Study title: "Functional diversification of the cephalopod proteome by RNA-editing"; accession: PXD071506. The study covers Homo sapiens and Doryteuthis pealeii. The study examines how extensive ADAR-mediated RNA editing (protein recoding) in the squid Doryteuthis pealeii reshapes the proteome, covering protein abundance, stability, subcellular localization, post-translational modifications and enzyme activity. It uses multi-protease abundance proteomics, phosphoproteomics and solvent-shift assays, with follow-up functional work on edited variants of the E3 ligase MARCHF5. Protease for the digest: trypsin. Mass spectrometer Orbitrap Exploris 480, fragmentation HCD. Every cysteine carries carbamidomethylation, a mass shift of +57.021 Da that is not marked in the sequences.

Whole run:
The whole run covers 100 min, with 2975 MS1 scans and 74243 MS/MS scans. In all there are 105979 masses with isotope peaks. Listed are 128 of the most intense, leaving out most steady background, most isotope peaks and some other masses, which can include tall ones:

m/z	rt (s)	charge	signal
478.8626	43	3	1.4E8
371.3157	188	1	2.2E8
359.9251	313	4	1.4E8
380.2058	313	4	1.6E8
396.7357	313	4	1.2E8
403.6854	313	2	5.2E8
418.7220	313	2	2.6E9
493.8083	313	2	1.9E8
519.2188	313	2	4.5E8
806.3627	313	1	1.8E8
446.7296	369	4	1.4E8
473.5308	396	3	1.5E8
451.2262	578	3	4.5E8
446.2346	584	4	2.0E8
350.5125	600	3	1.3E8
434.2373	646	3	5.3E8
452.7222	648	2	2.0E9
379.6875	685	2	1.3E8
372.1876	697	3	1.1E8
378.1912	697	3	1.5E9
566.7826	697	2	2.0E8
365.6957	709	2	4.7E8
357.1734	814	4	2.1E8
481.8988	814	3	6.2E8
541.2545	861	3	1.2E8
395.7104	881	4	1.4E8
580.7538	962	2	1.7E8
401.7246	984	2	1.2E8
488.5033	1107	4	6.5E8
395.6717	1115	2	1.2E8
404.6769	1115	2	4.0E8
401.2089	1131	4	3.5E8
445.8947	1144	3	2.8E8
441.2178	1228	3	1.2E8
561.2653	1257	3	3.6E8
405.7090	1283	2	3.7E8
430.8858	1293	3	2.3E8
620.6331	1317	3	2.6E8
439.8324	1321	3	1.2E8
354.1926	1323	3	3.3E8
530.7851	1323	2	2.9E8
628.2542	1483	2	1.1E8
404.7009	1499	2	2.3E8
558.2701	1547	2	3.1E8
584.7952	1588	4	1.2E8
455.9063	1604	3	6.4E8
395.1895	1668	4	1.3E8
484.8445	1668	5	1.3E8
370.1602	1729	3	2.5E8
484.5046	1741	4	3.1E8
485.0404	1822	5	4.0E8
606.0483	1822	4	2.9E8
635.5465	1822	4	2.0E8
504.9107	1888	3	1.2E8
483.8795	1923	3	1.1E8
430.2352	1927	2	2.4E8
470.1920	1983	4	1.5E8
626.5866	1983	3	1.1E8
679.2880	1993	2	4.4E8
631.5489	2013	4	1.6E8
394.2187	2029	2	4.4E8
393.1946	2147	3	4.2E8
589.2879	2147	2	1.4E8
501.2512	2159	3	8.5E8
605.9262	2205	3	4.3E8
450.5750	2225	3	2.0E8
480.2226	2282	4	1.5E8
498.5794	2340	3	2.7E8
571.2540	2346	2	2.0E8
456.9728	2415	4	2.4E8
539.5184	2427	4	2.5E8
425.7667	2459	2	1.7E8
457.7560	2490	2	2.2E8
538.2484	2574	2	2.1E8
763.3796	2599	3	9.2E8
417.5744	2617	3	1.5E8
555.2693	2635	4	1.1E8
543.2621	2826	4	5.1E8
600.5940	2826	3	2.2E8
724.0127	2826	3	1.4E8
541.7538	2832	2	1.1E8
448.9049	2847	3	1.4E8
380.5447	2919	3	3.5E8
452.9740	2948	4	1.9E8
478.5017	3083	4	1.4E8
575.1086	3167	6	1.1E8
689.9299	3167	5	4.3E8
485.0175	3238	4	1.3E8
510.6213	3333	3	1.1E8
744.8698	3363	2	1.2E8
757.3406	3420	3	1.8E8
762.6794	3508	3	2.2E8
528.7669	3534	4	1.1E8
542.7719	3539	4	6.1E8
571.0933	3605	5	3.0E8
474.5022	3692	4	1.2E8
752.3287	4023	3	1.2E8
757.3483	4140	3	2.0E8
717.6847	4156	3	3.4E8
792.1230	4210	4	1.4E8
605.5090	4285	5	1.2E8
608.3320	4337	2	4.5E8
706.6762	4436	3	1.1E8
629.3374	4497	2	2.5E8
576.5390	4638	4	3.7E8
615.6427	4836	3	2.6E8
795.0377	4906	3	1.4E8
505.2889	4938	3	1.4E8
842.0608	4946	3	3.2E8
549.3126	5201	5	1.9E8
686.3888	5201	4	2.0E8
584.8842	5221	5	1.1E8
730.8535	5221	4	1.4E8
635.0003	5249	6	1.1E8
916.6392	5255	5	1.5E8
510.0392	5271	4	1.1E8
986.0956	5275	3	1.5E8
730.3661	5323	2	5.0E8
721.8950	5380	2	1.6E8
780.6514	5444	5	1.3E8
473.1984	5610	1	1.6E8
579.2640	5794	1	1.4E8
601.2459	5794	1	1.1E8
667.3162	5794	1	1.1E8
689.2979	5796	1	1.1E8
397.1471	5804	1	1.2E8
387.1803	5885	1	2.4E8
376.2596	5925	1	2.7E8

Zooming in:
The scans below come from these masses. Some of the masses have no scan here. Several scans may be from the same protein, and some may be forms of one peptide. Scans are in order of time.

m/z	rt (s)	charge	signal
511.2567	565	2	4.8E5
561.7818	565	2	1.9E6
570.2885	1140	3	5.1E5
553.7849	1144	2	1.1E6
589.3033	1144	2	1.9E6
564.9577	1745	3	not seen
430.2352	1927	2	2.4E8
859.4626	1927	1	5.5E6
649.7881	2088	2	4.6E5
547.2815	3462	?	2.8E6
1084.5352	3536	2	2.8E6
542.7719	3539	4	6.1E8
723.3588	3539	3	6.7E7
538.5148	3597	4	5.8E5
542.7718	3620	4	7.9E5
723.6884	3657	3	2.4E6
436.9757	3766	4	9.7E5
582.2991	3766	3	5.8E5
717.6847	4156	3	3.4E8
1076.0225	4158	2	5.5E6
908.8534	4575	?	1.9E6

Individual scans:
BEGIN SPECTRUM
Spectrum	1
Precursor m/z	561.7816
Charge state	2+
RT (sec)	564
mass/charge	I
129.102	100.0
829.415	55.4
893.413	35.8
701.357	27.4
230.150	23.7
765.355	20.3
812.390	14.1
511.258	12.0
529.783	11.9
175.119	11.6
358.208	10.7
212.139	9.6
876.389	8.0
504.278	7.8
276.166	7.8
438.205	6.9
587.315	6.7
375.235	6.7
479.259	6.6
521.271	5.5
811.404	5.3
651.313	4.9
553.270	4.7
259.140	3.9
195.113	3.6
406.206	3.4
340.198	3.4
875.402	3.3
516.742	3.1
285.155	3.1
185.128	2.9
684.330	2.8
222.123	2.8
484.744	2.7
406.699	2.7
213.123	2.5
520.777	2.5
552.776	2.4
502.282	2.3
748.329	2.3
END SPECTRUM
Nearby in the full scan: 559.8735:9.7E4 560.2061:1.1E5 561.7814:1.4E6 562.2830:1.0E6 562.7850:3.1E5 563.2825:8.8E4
Putative peptide: TKQNM[Oxidation]EVTR (99%)
Source protein: 70 kDa neurofilament protein (Q01241, Doryteuthis pealeii)
Assignments: 175.119: y1, 276.166: y2, 375.235: y3, 504.278: y4, 651.313: y5, 765.355: y6, 893.413: y7, 511.258: y8^2+, 230.150: b2, 358.208: b3, 748.329: b6, 259.140: y2-17, 587.315: y5-64, 701.357: y6-64, 829.415: y7-64, 875.402: y7-18, 876.389: y7-17, 438.205: y7-18^2+, 479.259: y8-64^2+, 212.139: b2-18, 213.123: b2-17, 340.198: b3-18, 684.330: b6-64, 529.783: parent-64^2+, 552.776: parent-18^2+, 553.270: parent-17^2+

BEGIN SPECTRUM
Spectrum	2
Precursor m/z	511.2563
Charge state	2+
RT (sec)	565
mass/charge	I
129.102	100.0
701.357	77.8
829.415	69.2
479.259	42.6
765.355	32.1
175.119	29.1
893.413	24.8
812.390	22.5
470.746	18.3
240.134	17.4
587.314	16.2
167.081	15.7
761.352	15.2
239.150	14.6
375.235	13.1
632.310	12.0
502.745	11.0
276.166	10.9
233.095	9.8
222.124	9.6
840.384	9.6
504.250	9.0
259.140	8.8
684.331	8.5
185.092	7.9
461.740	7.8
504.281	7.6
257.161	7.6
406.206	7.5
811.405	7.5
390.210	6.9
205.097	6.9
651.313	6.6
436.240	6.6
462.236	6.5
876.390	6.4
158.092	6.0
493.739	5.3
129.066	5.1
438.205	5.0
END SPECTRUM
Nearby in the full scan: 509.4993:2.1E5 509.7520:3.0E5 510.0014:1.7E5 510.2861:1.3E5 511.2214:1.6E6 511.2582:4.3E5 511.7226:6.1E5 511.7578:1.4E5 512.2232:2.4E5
Compared with scan 1, this peptide measures about 101.05 Da lighter. The two peak together, so the shorter may have broken off the longer in the ion source. Recurring here: that scan's y1, y2, y3, y4, y5, y6 and y7. Moved by the same mass: that scan's b3 to 257.161 (b2 here).
Putative peptide: KQNM[Oxidation]EVTR (99%)
Source protein: 70 kDa neurofilament protein (Q01241, Doryteuthis pealeii)
Assignments: 175.119: y1, 276.166: y2, 375.235: y3, 504.281: y4, 651.313: y5, 765.355: y6, 893.413: y7, 257.161: b2, 158.092: y1-17, 259.140: y2-17, 587.314: y5-64, 701.357: y6-64, 829.415: y7-64, 876.390: y7-17, 438.205: y7-18^2+, 239.150: b2-18, 240.134: b2-17, 479.259: parent-64^2+, 502.745: parent-17^2+

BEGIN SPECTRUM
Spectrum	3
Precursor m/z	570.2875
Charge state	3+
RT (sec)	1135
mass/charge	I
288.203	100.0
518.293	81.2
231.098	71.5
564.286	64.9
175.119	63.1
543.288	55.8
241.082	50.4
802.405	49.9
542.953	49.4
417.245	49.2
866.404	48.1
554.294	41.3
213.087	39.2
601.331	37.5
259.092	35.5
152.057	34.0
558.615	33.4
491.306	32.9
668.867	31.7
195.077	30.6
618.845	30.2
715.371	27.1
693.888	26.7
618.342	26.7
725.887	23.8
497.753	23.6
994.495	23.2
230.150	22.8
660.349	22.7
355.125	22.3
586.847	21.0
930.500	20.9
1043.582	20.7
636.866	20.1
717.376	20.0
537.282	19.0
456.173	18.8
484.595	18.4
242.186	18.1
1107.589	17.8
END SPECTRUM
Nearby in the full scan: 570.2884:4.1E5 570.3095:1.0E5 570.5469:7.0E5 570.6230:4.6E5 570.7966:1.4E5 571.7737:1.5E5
Putative peptide: EENTKLKSNM[Oxidation]TEIR (99%)
Source protein: 70 kDa neurofilament protein (Q01241, Doryteuthis pealeii)
Assignments: 175.119: y1, 288.203: y2, 417.245: y3, 518.293: y4, 866.404: y7, 994.495: y8, 497.753: y8^2+, 1107.589: y9, 554.294: y9^2+, 618.342: y10^2+, 668.867: y11^2+, 725.887: y12^2+, 259.092: b2, 601.331: y5-64, 715.371: y6-64, 802.405: y7-64, 930.500: y8-64, 1043.582: y9-64, 636.866: y11-64^2+, 660.349: y11-17^2+, 693.888: y12-64^2+, 717.376: y12-17^2+, 241.082: b2-18, 355.125: b3-18, 456.173: b4-18, 231.098: a2, 564.286: parent-18^3+, 230.150: internal-TK, 242.186: internal-KL, 618.845: y10^2+ 13C

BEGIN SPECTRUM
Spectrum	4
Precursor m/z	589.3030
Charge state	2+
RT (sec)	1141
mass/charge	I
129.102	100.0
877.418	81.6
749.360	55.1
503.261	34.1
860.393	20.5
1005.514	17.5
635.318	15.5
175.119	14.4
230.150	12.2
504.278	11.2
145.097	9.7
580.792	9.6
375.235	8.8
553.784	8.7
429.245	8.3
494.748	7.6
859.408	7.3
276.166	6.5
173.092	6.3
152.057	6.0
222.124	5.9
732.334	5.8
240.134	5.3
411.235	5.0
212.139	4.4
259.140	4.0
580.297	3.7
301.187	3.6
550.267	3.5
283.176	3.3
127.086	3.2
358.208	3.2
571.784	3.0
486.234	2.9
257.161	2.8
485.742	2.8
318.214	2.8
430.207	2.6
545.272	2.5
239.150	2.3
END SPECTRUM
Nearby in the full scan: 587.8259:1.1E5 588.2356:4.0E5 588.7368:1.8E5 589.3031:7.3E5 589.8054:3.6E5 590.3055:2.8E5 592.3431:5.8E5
Against scan 1, the neutral mass is about 55.04 Da heavier. Shared peaks include that scan's y1, y2, y3 and y4.
Putative peptide: ATKQNMEVTR (99%)
Source protein: 70 kDa neurofilament protein (Q01241, Doryteuthis pealeii)
Assignments: 175.119: y1, 276.166: y2, 375.235: y3, 504.278: y4, 635.318: y5, 749.360: y6, 877.418: y7, 1005.514: y8, 503.261: y8^2+, 553.784: y9^2+, 173.092: b2, 301.187: b3, 429.245: b4, 259.140: y2-17, 358.208: y3-17, 732.334: y6-17, 859.408: y7-18, 860.393: y7-17, 430.207: y7-18^2+, 494.748: y8-17^2+, 545.272: y9-17^2+, 283.176: b3-18, 411.235: b4-18, 145.097: a2, 580.297: parent-18^2+, 580.792: parent-17^2+, 212.139: internal-TK-18, 230.150: internal-TK, 257.161: internal-KQ

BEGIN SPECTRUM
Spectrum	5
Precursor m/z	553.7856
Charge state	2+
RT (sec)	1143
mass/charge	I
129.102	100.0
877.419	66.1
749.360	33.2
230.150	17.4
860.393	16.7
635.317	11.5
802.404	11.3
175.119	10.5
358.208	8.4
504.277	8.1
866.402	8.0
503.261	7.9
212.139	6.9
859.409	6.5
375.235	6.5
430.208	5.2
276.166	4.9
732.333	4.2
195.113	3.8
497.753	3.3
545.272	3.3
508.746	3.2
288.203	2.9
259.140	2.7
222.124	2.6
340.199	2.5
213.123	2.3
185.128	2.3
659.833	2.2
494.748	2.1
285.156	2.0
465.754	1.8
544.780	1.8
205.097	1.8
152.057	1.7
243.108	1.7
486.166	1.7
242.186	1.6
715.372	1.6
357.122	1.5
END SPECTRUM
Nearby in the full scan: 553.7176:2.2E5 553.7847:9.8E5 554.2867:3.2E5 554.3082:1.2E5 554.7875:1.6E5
Relative to scan 1, the neutral mass is about 15.99 Da lighter. Shared peaks include scan 1's b2, b3, y1, y2, y3 and y4. Moved by the same mass, divided by the ion's charge: that scan's b6 to 732.333, y5 to 635.317, y6 to 749.360, y7 to 877.419, y8^2+ to 503.261.
Putative peptide: TKQNMEVTR (99%)
Source protein: 70 kDa neurofilament protein (Q01241, Doryteuthis pealeii)
Assignments: 175.119: y1, 276.166: y2, 375.235: y3, 504.277: y4, 635.317: y5, 749.360: y6, 877.419: y7, 503.261: y8^2+, 230.150: b2, 358.208: b3, 732.333: b6, 259.140: y2-17, 859.409: y7-18, 860.393: y7-17, 430.208: y7-18^2+, 494.748: y8-17^2+, 212.139: b2-18, 213.123: b2-17, 340.199: b3-18, 544.780: parent-18^2+, 545.272: parent-17^2+, 243.108: internal-QN

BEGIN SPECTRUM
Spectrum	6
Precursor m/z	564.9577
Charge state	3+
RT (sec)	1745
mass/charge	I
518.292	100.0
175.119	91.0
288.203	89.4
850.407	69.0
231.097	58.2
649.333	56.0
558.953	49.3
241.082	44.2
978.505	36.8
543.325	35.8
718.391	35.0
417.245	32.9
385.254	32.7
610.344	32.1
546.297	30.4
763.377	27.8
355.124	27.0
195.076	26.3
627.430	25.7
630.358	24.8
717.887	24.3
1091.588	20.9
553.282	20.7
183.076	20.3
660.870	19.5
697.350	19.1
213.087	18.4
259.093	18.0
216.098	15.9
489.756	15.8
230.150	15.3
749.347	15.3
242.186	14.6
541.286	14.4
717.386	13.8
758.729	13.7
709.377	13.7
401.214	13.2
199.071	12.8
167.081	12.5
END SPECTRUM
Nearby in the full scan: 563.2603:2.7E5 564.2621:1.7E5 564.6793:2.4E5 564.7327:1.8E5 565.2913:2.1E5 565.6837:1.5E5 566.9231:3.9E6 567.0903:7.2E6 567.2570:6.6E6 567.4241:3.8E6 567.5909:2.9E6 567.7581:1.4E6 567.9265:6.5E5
Against scan 3, the neutral mass is about 15.99 Da lighter. The peaks in common include that scan's b2, y1, y2, y3 and y4. Moved by the same mass, divided by the ion's charge: that scan's y7 to 850.407, y8 to 978.505, y8^2+ to 489.756, y9 to 1091.588, y9^2+ to 546.297.
Putative peptide: EENTKLKSNMTEIR (99%)
Source protein: 70 kDa neurofilament protein (Q01241, Doryteuthis pealeii)
Assignments: 175.119: y1, 288.203: y2, 417.245: y3, 518.292: y4, 649.333: y5, 763.377: y6, 850.407: y7, 978.505: y8, 489.756: y8^2+, 1091.588: y9, 546.297: y9^2+, 610.344: y10^2+, 660.870: y11^2+, 717.887: y12^2+, 259.093: b2, 709.377: y12-17^2+, 241.082: b2-18, 355.124: b3-18, 697.350: b6-18, 231.097: a2, 558.953: parent-18^3+, 216.098: internal-NT, 230.150: internal-TK, 242.186: internal-KL, 718.391: y12^2+ 13C

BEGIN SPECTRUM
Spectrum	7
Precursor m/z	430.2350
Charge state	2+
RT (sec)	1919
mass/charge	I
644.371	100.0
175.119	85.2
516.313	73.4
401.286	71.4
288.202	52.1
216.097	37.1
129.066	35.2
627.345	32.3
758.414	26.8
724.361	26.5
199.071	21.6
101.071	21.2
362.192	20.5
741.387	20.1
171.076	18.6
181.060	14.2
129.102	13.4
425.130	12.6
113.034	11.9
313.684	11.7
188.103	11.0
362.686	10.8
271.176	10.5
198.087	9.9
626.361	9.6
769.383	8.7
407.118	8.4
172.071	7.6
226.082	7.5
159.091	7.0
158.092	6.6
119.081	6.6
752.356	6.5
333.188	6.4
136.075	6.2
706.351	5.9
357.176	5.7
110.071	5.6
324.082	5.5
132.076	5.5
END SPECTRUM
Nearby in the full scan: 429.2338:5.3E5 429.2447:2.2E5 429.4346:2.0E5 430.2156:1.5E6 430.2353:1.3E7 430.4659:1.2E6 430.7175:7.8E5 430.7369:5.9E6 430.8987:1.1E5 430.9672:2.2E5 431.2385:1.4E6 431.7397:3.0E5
Putative peptide: TNQDLLR (99%)
Source protein: 70 kDa neurofilament protein (Q01241, Doryteuthis pealeii) (or a close relative)
Assignments: 175.119: y1, 288.202: y2, 401.286: y3, 516.313: y4, 644.371: y5, 758.414: y6, 216.097: b2, 158.092: y1-17, 271.176: y2-17, 626.361: y5-18, 627.345: y5-17, 313.684: y5-18^2+, 741.387: y6-17, 198.087: b2-18, 199.071: b2-17, 188.103: a2, 357.176: internal-QDL, 101.071: imm. Q

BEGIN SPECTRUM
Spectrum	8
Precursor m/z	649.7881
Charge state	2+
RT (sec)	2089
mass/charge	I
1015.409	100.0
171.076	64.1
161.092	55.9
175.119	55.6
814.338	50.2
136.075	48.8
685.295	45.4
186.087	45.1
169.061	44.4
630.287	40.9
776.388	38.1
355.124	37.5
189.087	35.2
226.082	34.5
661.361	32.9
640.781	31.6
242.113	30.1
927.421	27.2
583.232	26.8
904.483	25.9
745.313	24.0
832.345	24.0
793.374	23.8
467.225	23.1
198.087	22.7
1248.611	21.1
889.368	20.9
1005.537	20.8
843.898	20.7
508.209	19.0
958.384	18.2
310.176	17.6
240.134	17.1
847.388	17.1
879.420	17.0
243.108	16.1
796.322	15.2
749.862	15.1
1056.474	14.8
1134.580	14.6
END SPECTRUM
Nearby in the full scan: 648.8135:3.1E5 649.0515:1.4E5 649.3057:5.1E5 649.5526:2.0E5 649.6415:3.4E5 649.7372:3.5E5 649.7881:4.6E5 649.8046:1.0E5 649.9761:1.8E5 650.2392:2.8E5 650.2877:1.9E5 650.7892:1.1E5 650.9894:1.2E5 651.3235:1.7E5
Putative peptide: QNELESCQYK (95%)
Source protein: 70 kDa neurofilament protein (Q01241, Doryteuthis pealeii)
Assignments: 310.176: y2, 685.295: y5, 814.338: y6, 927.421: y7, 243.108: b2, 796.322: y6-18, 226.082: b2-17, 355.124: b3-17, 467.225: b4-18, 640.781: parent-18^2+, 136.075: imm. Y

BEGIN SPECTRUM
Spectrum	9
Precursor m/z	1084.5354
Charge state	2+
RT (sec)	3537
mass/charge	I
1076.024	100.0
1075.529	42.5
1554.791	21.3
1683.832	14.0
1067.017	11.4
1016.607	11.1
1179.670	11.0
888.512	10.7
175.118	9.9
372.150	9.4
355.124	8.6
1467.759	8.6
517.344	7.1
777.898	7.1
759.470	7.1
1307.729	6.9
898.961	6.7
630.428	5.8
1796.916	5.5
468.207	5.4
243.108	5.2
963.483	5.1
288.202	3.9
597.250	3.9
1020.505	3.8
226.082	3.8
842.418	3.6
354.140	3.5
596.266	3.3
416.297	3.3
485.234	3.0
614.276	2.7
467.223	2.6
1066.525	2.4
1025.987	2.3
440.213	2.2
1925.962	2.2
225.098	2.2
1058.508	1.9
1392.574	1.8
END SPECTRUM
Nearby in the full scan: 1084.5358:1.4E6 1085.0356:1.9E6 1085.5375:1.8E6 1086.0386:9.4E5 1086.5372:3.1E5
Relative to scan 8, this peptide measures about 869.49 Da heavier. The peaks in common include that scan's b2. Moved by the same mass: scan 8's y2 to 1179.670 (y9 here), y5 to 1554.791 (y12 here), y6 to 1683.832 (y13 here), y7 to 1796.916 (y14 here).
Putative peptide: QNELESCQYKEEITKLR (99%)
Source protein: 70 kDa neurofilament protein (Q01241, Doryteuthis pealeii)
Assignments: 175.118: y1, 288.202: y2, 416.297: y3, 517.344: y4, 630.428: y5, 759.470: y6, 888.512: y7, 1016.607: y8, 1179.670: y9, 1307.729: y10, 1467.759: y11, 1554.791: y12, 777.898: y12^2+, 1683.832: y13, 842.418: y13^2+, 1796.916: y14, 898.961: y14^2+, 1925.962: y15, 963.483: y15^2+, 1020.505: y16^2+, 243.108: b2, 372.150: b3, 485.234: b4, 614.276: b5, 225.098: b2-18, 226.082: b2-17, 354.140: b3-18, 355.124: b3-17, 467.223: b4-18, 468.207: b4-17, 596.266: b5-18, 597.250: b5-17, 1392.574: b11-17, 1075.529: parent-18^2+, 1076.024: parent-17^2+

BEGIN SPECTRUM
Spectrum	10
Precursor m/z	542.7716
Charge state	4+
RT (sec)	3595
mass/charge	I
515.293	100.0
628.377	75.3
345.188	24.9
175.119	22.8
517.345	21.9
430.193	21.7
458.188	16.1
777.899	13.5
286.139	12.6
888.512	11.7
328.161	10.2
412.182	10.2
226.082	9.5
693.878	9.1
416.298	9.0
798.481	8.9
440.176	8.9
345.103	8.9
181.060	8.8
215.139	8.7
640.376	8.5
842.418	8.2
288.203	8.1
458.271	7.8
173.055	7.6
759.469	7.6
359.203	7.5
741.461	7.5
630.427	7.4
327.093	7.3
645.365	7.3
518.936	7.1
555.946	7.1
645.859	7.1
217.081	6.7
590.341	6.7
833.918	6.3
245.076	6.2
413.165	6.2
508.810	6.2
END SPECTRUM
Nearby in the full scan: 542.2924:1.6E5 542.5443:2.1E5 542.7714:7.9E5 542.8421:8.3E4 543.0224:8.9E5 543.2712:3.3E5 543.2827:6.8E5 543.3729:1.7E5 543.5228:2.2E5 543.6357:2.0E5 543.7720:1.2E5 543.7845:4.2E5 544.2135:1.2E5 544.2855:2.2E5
The same neutral mass as scan 9, at another charge. Shared peaks include scan 9's y2, y3, y4, y5, y6, y7, y12^2+ and y13^2+.
Putative peptide: QNELESCQYKEEITKLR (99%)
Source protein: 70 kDa neurofilament protein (Q01241, Doryteuthis pealeii)
Assignments: 175.119: y1, 288.203: y2, 416.298: y3, 517.345: y4, 630.427: y5, 759.469: y6, 888.512: y7, 508.810: y8^2+, 590.341: y9^2+, 777.899: y12^2+, 518.936: y12^3+, 842.418: y13^2+, 741.461: y6-18, 645.365: y10-18^2+, 645.859: y10-17^2+, 226.082: b2-17

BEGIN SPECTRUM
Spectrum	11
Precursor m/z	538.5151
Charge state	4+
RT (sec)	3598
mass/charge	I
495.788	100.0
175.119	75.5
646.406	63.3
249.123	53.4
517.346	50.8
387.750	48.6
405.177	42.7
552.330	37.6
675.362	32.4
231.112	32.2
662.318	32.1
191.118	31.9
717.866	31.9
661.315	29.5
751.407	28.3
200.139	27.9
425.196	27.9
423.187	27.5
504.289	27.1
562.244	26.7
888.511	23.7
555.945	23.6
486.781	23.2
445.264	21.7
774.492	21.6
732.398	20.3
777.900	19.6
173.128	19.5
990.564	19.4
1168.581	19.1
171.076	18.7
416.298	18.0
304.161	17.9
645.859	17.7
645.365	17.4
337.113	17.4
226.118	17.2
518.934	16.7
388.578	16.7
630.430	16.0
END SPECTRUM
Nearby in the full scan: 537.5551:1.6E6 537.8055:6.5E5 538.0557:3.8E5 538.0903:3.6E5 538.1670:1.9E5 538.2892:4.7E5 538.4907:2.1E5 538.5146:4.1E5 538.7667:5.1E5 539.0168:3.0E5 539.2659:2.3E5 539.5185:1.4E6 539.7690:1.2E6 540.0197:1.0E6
Relative to scan 9, this peptide measures about 17.02 Da lighter. Shared peaks include that scan's y1, y3, y4, y5, y7 and y12^2+.
Putative peptide: [Gln->pyro-Glu]-QNELESCQYKEEITKLR (90%)
Source protein: 70 kDa neurofilament protein (Q01241, Doryteuthis pealeii)
Assignments: 175.119: y1, 416.298: y3, 517.346: y4, 630.430: y5, 888.511: y7, 777.900: y12^2+, 518.934: y12^3+, 200.139: y3-17^2+, 645.365: y10-18^2+, 645.859: y10-17^2+, 337.113: b3-18

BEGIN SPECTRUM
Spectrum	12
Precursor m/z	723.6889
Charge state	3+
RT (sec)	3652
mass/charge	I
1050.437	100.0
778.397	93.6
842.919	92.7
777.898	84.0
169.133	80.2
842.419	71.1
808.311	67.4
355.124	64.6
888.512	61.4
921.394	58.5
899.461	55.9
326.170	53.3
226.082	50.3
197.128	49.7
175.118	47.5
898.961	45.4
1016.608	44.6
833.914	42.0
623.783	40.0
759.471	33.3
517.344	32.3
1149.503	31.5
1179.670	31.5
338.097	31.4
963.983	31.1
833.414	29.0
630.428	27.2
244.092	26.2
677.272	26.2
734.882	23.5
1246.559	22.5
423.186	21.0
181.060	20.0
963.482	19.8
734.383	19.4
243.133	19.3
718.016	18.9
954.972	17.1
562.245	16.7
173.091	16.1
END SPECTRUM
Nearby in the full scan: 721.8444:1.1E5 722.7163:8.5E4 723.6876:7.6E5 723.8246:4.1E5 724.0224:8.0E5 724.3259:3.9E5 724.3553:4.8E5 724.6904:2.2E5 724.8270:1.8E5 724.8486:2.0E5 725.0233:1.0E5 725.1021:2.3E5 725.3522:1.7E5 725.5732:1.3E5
Compared with scan 10, the neutral mass is about 0.99 Da heavier. The peaks in common include scan 10's y1, y4, y5, y6, y7, y12^2+ and y13^2+.
Putative peptide: Q[Deamidated]NELESCQYKEEITKLR (70%); QN[Deamidated]ELESCQYKEEITKLR (30%)
Localization is not certain.
Source protein: 70 kDa neurofilament protein (Q01241, Doryteuthis pealeii)
Assignments for the first candidate: 175.118: y1, 517.344: y4, 630.428: y5, 759.471: y6, 888.512: y7, 1016.608: y8, 1179.670: y9, 734.383: y11^2+, 777.898: y12^2+, 842.419: y13^2+, 898.961: y14^2+, 963.482: y15^2+, 244.092: b2, 833.414: y13-18^2+, 833.914: y13-17^2+, 954.972: y15-17^2+, 226.082: b2-18, 355.124: b3-18, 718.016: parent-17^3+, 243.133: internal-EL, 734.882: y11^2+ 13C, 778.397: y12^2+ 13C, 842.919: y13^2+ 13C, 899.461: y14^2+ 13C, 963.983: y15^2+ 13C

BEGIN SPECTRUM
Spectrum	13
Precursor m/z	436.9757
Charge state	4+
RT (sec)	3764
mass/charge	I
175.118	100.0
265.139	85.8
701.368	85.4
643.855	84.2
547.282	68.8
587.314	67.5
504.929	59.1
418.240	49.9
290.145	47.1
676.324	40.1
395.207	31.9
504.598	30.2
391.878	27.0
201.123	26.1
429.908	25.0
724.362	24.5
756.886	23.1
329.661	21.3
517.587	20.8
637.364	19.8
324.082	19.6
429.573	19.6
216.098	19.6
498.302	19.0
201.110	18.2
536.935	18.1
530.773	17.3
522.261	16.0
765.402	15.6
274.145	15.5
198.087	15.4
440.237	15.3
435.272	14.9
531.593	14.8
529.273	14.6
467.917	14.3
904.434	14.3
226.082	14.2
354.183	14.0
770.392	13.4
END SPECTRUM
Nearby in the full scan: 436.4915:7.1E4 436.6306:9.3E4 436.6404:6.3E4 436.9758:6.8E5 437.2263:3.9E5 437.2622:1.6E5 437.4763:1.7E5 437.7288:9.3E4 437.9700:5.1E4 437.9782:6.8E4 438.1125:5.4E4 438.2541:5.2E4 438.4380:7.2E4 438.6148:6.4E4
Putative peptide: TNQDLLRDLEEKDR (99%)
Source protein: 70 kDa neurofilament protein (Q01241, Doryteuthis pealeii)
Assignments: 175.118: y1, 290.145: y2, 418.240: y3, 547.282: y4, 274.145: y4^2+, 676.324: y5, 395.207: y6^2+, 904.434: y7, 530.773: y8^2+, 354.183: y8^3+, 587.314: y9^2+, 391.878: y9^3+, 643.855: y10^2+, 429.573: y10^3+, 701.368: y11^2+, 467.917: y11^3+, 765.402: y12^2+, 216.098: b2, 201.110: y3-17^2+, 529.273: y4-18, 265.139: y4-18^2+, 329.661: y5-18^2+, 522.261: y8-17^2+, 756.886: y12-17^2+, 198.087: b2-18, 498.302: internal-DLLR, 429.908: y10^3+ 13C

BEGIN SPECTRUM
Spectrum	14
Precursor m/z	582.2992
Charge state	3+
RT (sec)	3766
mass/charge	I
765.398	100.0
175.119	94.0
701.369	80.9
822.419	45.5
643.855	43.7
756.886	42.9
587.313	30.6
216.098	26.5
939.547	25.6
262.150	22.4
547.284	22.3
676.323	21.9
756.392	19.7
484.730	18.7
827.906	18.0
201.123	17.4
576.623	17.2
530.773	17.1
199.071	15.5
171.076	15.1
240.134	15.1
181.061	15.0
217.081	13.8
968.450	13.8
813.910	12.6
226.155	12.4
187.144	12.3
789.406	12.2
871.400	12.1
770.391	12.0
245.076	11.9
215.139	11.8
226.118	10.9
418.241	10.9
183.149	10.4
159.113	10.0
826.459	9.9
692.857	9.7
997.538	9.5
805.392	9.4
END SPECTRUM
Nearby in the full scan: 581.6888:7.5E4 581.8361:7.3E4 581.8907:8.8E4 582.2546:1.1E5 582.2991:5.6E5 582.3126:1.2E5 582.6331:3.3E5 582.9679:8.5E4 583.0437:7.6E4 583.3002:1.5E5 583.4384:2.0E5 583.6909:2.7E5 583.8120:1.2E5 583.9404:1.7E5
Same neutral mass as scan 13, in a different charge state and at about the same time. Recurring here: that scan's y3, y4, y5, y8^2+, y9^2+, y10^2+, y11^2+ and y12^2+.
Putative peptide: TNQDLLRDLEEKDR (99%)
Source protein: 70 kDa neurofilament protein (Q01241, Doryteuthis pealeii)
Assignments: 175.119: y1, 418.241: y3, 547.284: y4, 676.323: y5, 789.406: y6, 530.773: y8^2+, 587.313: y9^2+, 643.855: y10^2+, 701.369: y11^2+, 765.398: y12^2+, 822.419: y13^2+, 216.098: b2, 692.857: y11-17^2+, 756.392: y12-18^2+, 756.886: y12-17^2+, 813.910: y13-17^2+, 199.071: b2-17, 576.623: parent-17^3+

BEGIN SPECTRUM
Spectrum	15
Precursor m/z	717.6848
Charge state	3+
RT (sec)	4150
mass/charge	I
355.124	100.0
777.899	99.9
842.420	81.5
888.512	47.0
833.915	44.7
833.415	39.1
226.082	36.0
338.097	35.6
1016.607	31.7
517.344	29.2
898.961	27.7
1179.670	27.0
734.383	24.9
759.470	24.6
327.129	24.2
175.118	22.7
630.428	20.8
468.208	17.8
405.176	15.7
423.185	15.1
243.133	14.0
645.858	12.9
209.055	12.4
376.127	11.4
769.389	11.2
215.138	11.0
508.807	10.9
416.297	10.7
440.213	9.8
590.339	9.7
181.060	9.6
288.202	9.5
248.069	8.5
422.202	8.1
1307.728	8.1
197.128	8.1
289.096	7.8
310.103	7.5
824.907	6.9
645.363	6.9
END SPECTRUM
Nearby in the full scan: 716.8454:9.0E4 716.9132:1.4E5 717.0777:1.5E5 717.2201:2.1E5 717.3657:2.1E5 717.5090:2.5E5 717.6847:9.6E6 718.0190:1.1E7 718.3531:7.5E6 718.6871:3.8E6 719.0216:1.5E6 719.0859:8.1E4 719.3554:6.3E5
The same neutral mass as scan 11, in a different charge state, but 9 min later. Shared peaks include scan 11's y1, y3, y4, y5, y7 and y12^2+.
Putative peptide: [Gln->pyro-Glu]-QNELESCQYKEEITKLR (99%)
Source protein: 70 kDa neurofilament protein (Q01241, Doryteuthis pealeii)
Assignments: 175.118: y1, 288.202: y2, 416.297: y3, 517.344: y4, 630.428: y5, 759.470: y6, 888.512: y7, 1016.607: y8, 508.807: y8^2+, 1179.670: y9, 590.339: y9^2+, 1307.728: y10, 734.383: y11^2+, 777.899: y12^2+, 842.420: y13^2+, 898.961: y14^2+, 226.082: b2, 355.124: b3, 468.208: b4, 645.363: y10-18^2+, 645.858: y10-17^2+, 769.389: y12-17^2+, 833.415: y13-18^2+, 209.055: b2-17, 338.097: b3-17, 327.129: a3, 440.213: a4, 197.128: internal-IT-18, 215.138: internal-IT, 243.133: internal-EL, 248.069: internal-SC, 289.096: internal-CQ, 376.127: internal-SCQ, 833.915: y13-18^2+ 13C

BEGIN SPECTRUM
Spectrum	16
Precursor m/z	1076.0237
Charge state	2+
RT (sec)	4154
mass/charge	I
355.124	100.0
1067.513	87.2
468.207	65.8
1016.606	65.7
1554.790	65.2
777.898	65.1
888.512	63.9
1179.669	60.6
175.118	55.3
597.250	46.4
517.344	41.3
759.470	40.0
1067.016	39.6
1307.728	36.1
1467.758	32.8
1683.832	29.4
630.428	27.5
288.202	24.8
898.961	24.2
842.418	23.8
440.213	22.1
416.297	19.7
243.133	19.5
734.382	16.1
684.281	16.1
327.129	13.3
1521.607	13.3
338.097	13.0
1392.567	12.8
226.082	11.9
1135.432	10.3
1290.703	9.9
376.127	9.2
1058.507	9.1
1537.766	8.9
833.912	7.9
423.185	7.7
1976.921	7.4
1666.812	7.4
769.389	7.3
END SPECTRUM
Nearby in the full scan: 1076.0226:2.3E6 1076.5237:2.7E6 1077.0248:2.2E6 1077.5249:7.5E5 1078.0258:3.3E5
The same neutral mass as scan 15, in a different charge state and at about the same time. Shared peaks include scan 15's y7, y8, y9, y10, y11^2+, y12^2+, y13^2+ and y14^2+.
Putative peptide: [Gln->pyro-Glu]-QNELESCQYKEEITKLR (99%)
Source protein: 70 kDa neurofilament protein (Q01241, Doryteuthis pealeii)
Assignments: 175.118: y1, 288.202: y2, 416.297: y3, 517.344: y4, 630.428: y5, 759.470: y6, 888.512: y7, 1016.606: y8, 1179.669: y9, 1307.728: y10, 1467.758: y11, 734.382: y11^2+, 1554.790: y12, 777.898: y12^2+, 1683.832: y13, 842.418: y13^2+, 898.961: y14^2+, 226.082: b2, 355.124: b3, 468.207: b4, 597.250: b5, 684.281: b6, 1135.432: b9, 1392.567: b11, 1521.607: b12, 1976.921: b16, 1290.703: y10-17, 1537.766: y12-17, 769.389: y12-17^2+, 1666.812: y13-17, 833.912: y13-17^2+, 338.097: b3-17, 327.129: a3, 440.213: a4, 1067.016: parent-18^2+, 1067.513: parent-17^2+, 243.133: internal-EL, 376.127: internal-SCQ

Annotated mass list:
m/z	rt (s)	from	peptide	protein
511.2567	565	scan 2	KQNM[Oxidation]EVTR	70 kDa neurofilament protein (Q01241)
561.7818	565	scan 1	TKQNM[Oxidation]EVTR	70 kDa neurofilament protein (Q01241)
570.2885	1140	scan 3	EENTKLKSNM[Oxidation]TEIR	70 kDa neurofilament protein (Q01241)
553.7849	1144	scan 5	TKQNMEVTR	70 kDa neurofilament protein (Q01241)
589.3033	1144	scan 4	ATKQNMEVTR	70 kDa neurofilament protein (Q01241)
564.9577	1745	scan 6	EENTKLKSNMTEIR	70 kDa neurofilament protein (Q01241)
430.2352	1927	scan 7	TNQDLLR	70 kDa neurofilament protein (Q01241) (or a close relative)
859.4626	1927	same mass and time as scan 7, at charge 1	TNQDLLR	70 kDa neurofilament protein (Q01241) (or a close relative)
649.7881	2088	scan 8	QNELESCQYK	70 kDa neurofilament protein (Q01241)
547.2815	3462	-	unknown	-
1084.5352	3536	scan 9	QNELESCQYKEEITKLR	70 kDa neurofilament protein (Q01241)
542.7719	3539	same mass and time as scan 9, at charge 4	QNELESCQYKEEITKLR	70 kDa neurofilament protein (Q01241)
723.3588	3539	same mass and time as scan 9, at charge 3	QNELESCQYKEEITKLR	70 kDa neurofilament protein (Q01241)
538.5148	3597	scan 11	[Gln->pyro-Glu]-QNELESCQYKEEITKLR	70 kDa neurofilament protein (Q01241)
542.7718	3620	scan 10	QNELESCQYKEEITKLR	70 kDa neurofilament protein (Q01241)
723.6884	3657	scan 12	Q[Deamidated]NELESCQYKEEITKLR (site uncertain)	70 kDa neurofilament protein (Q01241)
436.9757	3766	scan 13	TNQDLLRDLEEKDR	70 kDa neurofilament protein (Q01241)
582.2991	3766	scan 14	TNQDLLRDLEEKDR	70 kDa neurofilament protein (Q01241)
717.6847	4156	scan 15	[Gln->pyro-Glu]-QNELESCQYKEEITKLR	70 kDa neurofilament protein (Q01241)
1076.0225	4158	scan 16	[Gln->pyro-Glu]-QNELESCQYKEEITKLR	70 kDa neurofilament protein (Q01241)
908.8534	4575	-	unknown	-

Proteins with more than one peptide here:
- Scans 1, 2, 3, 4, 5, 6, 7, 8, 9, 10, 11, 12, 13, 14, 15 and 16: 8 peptides of 70 kDa neurofilament protein (Q01241, Doryteuthis pealeii). These scans cover residues 340-349, 352-365 and 381-411 of its 615 residues. 1 of the peptides could also come from a close relative.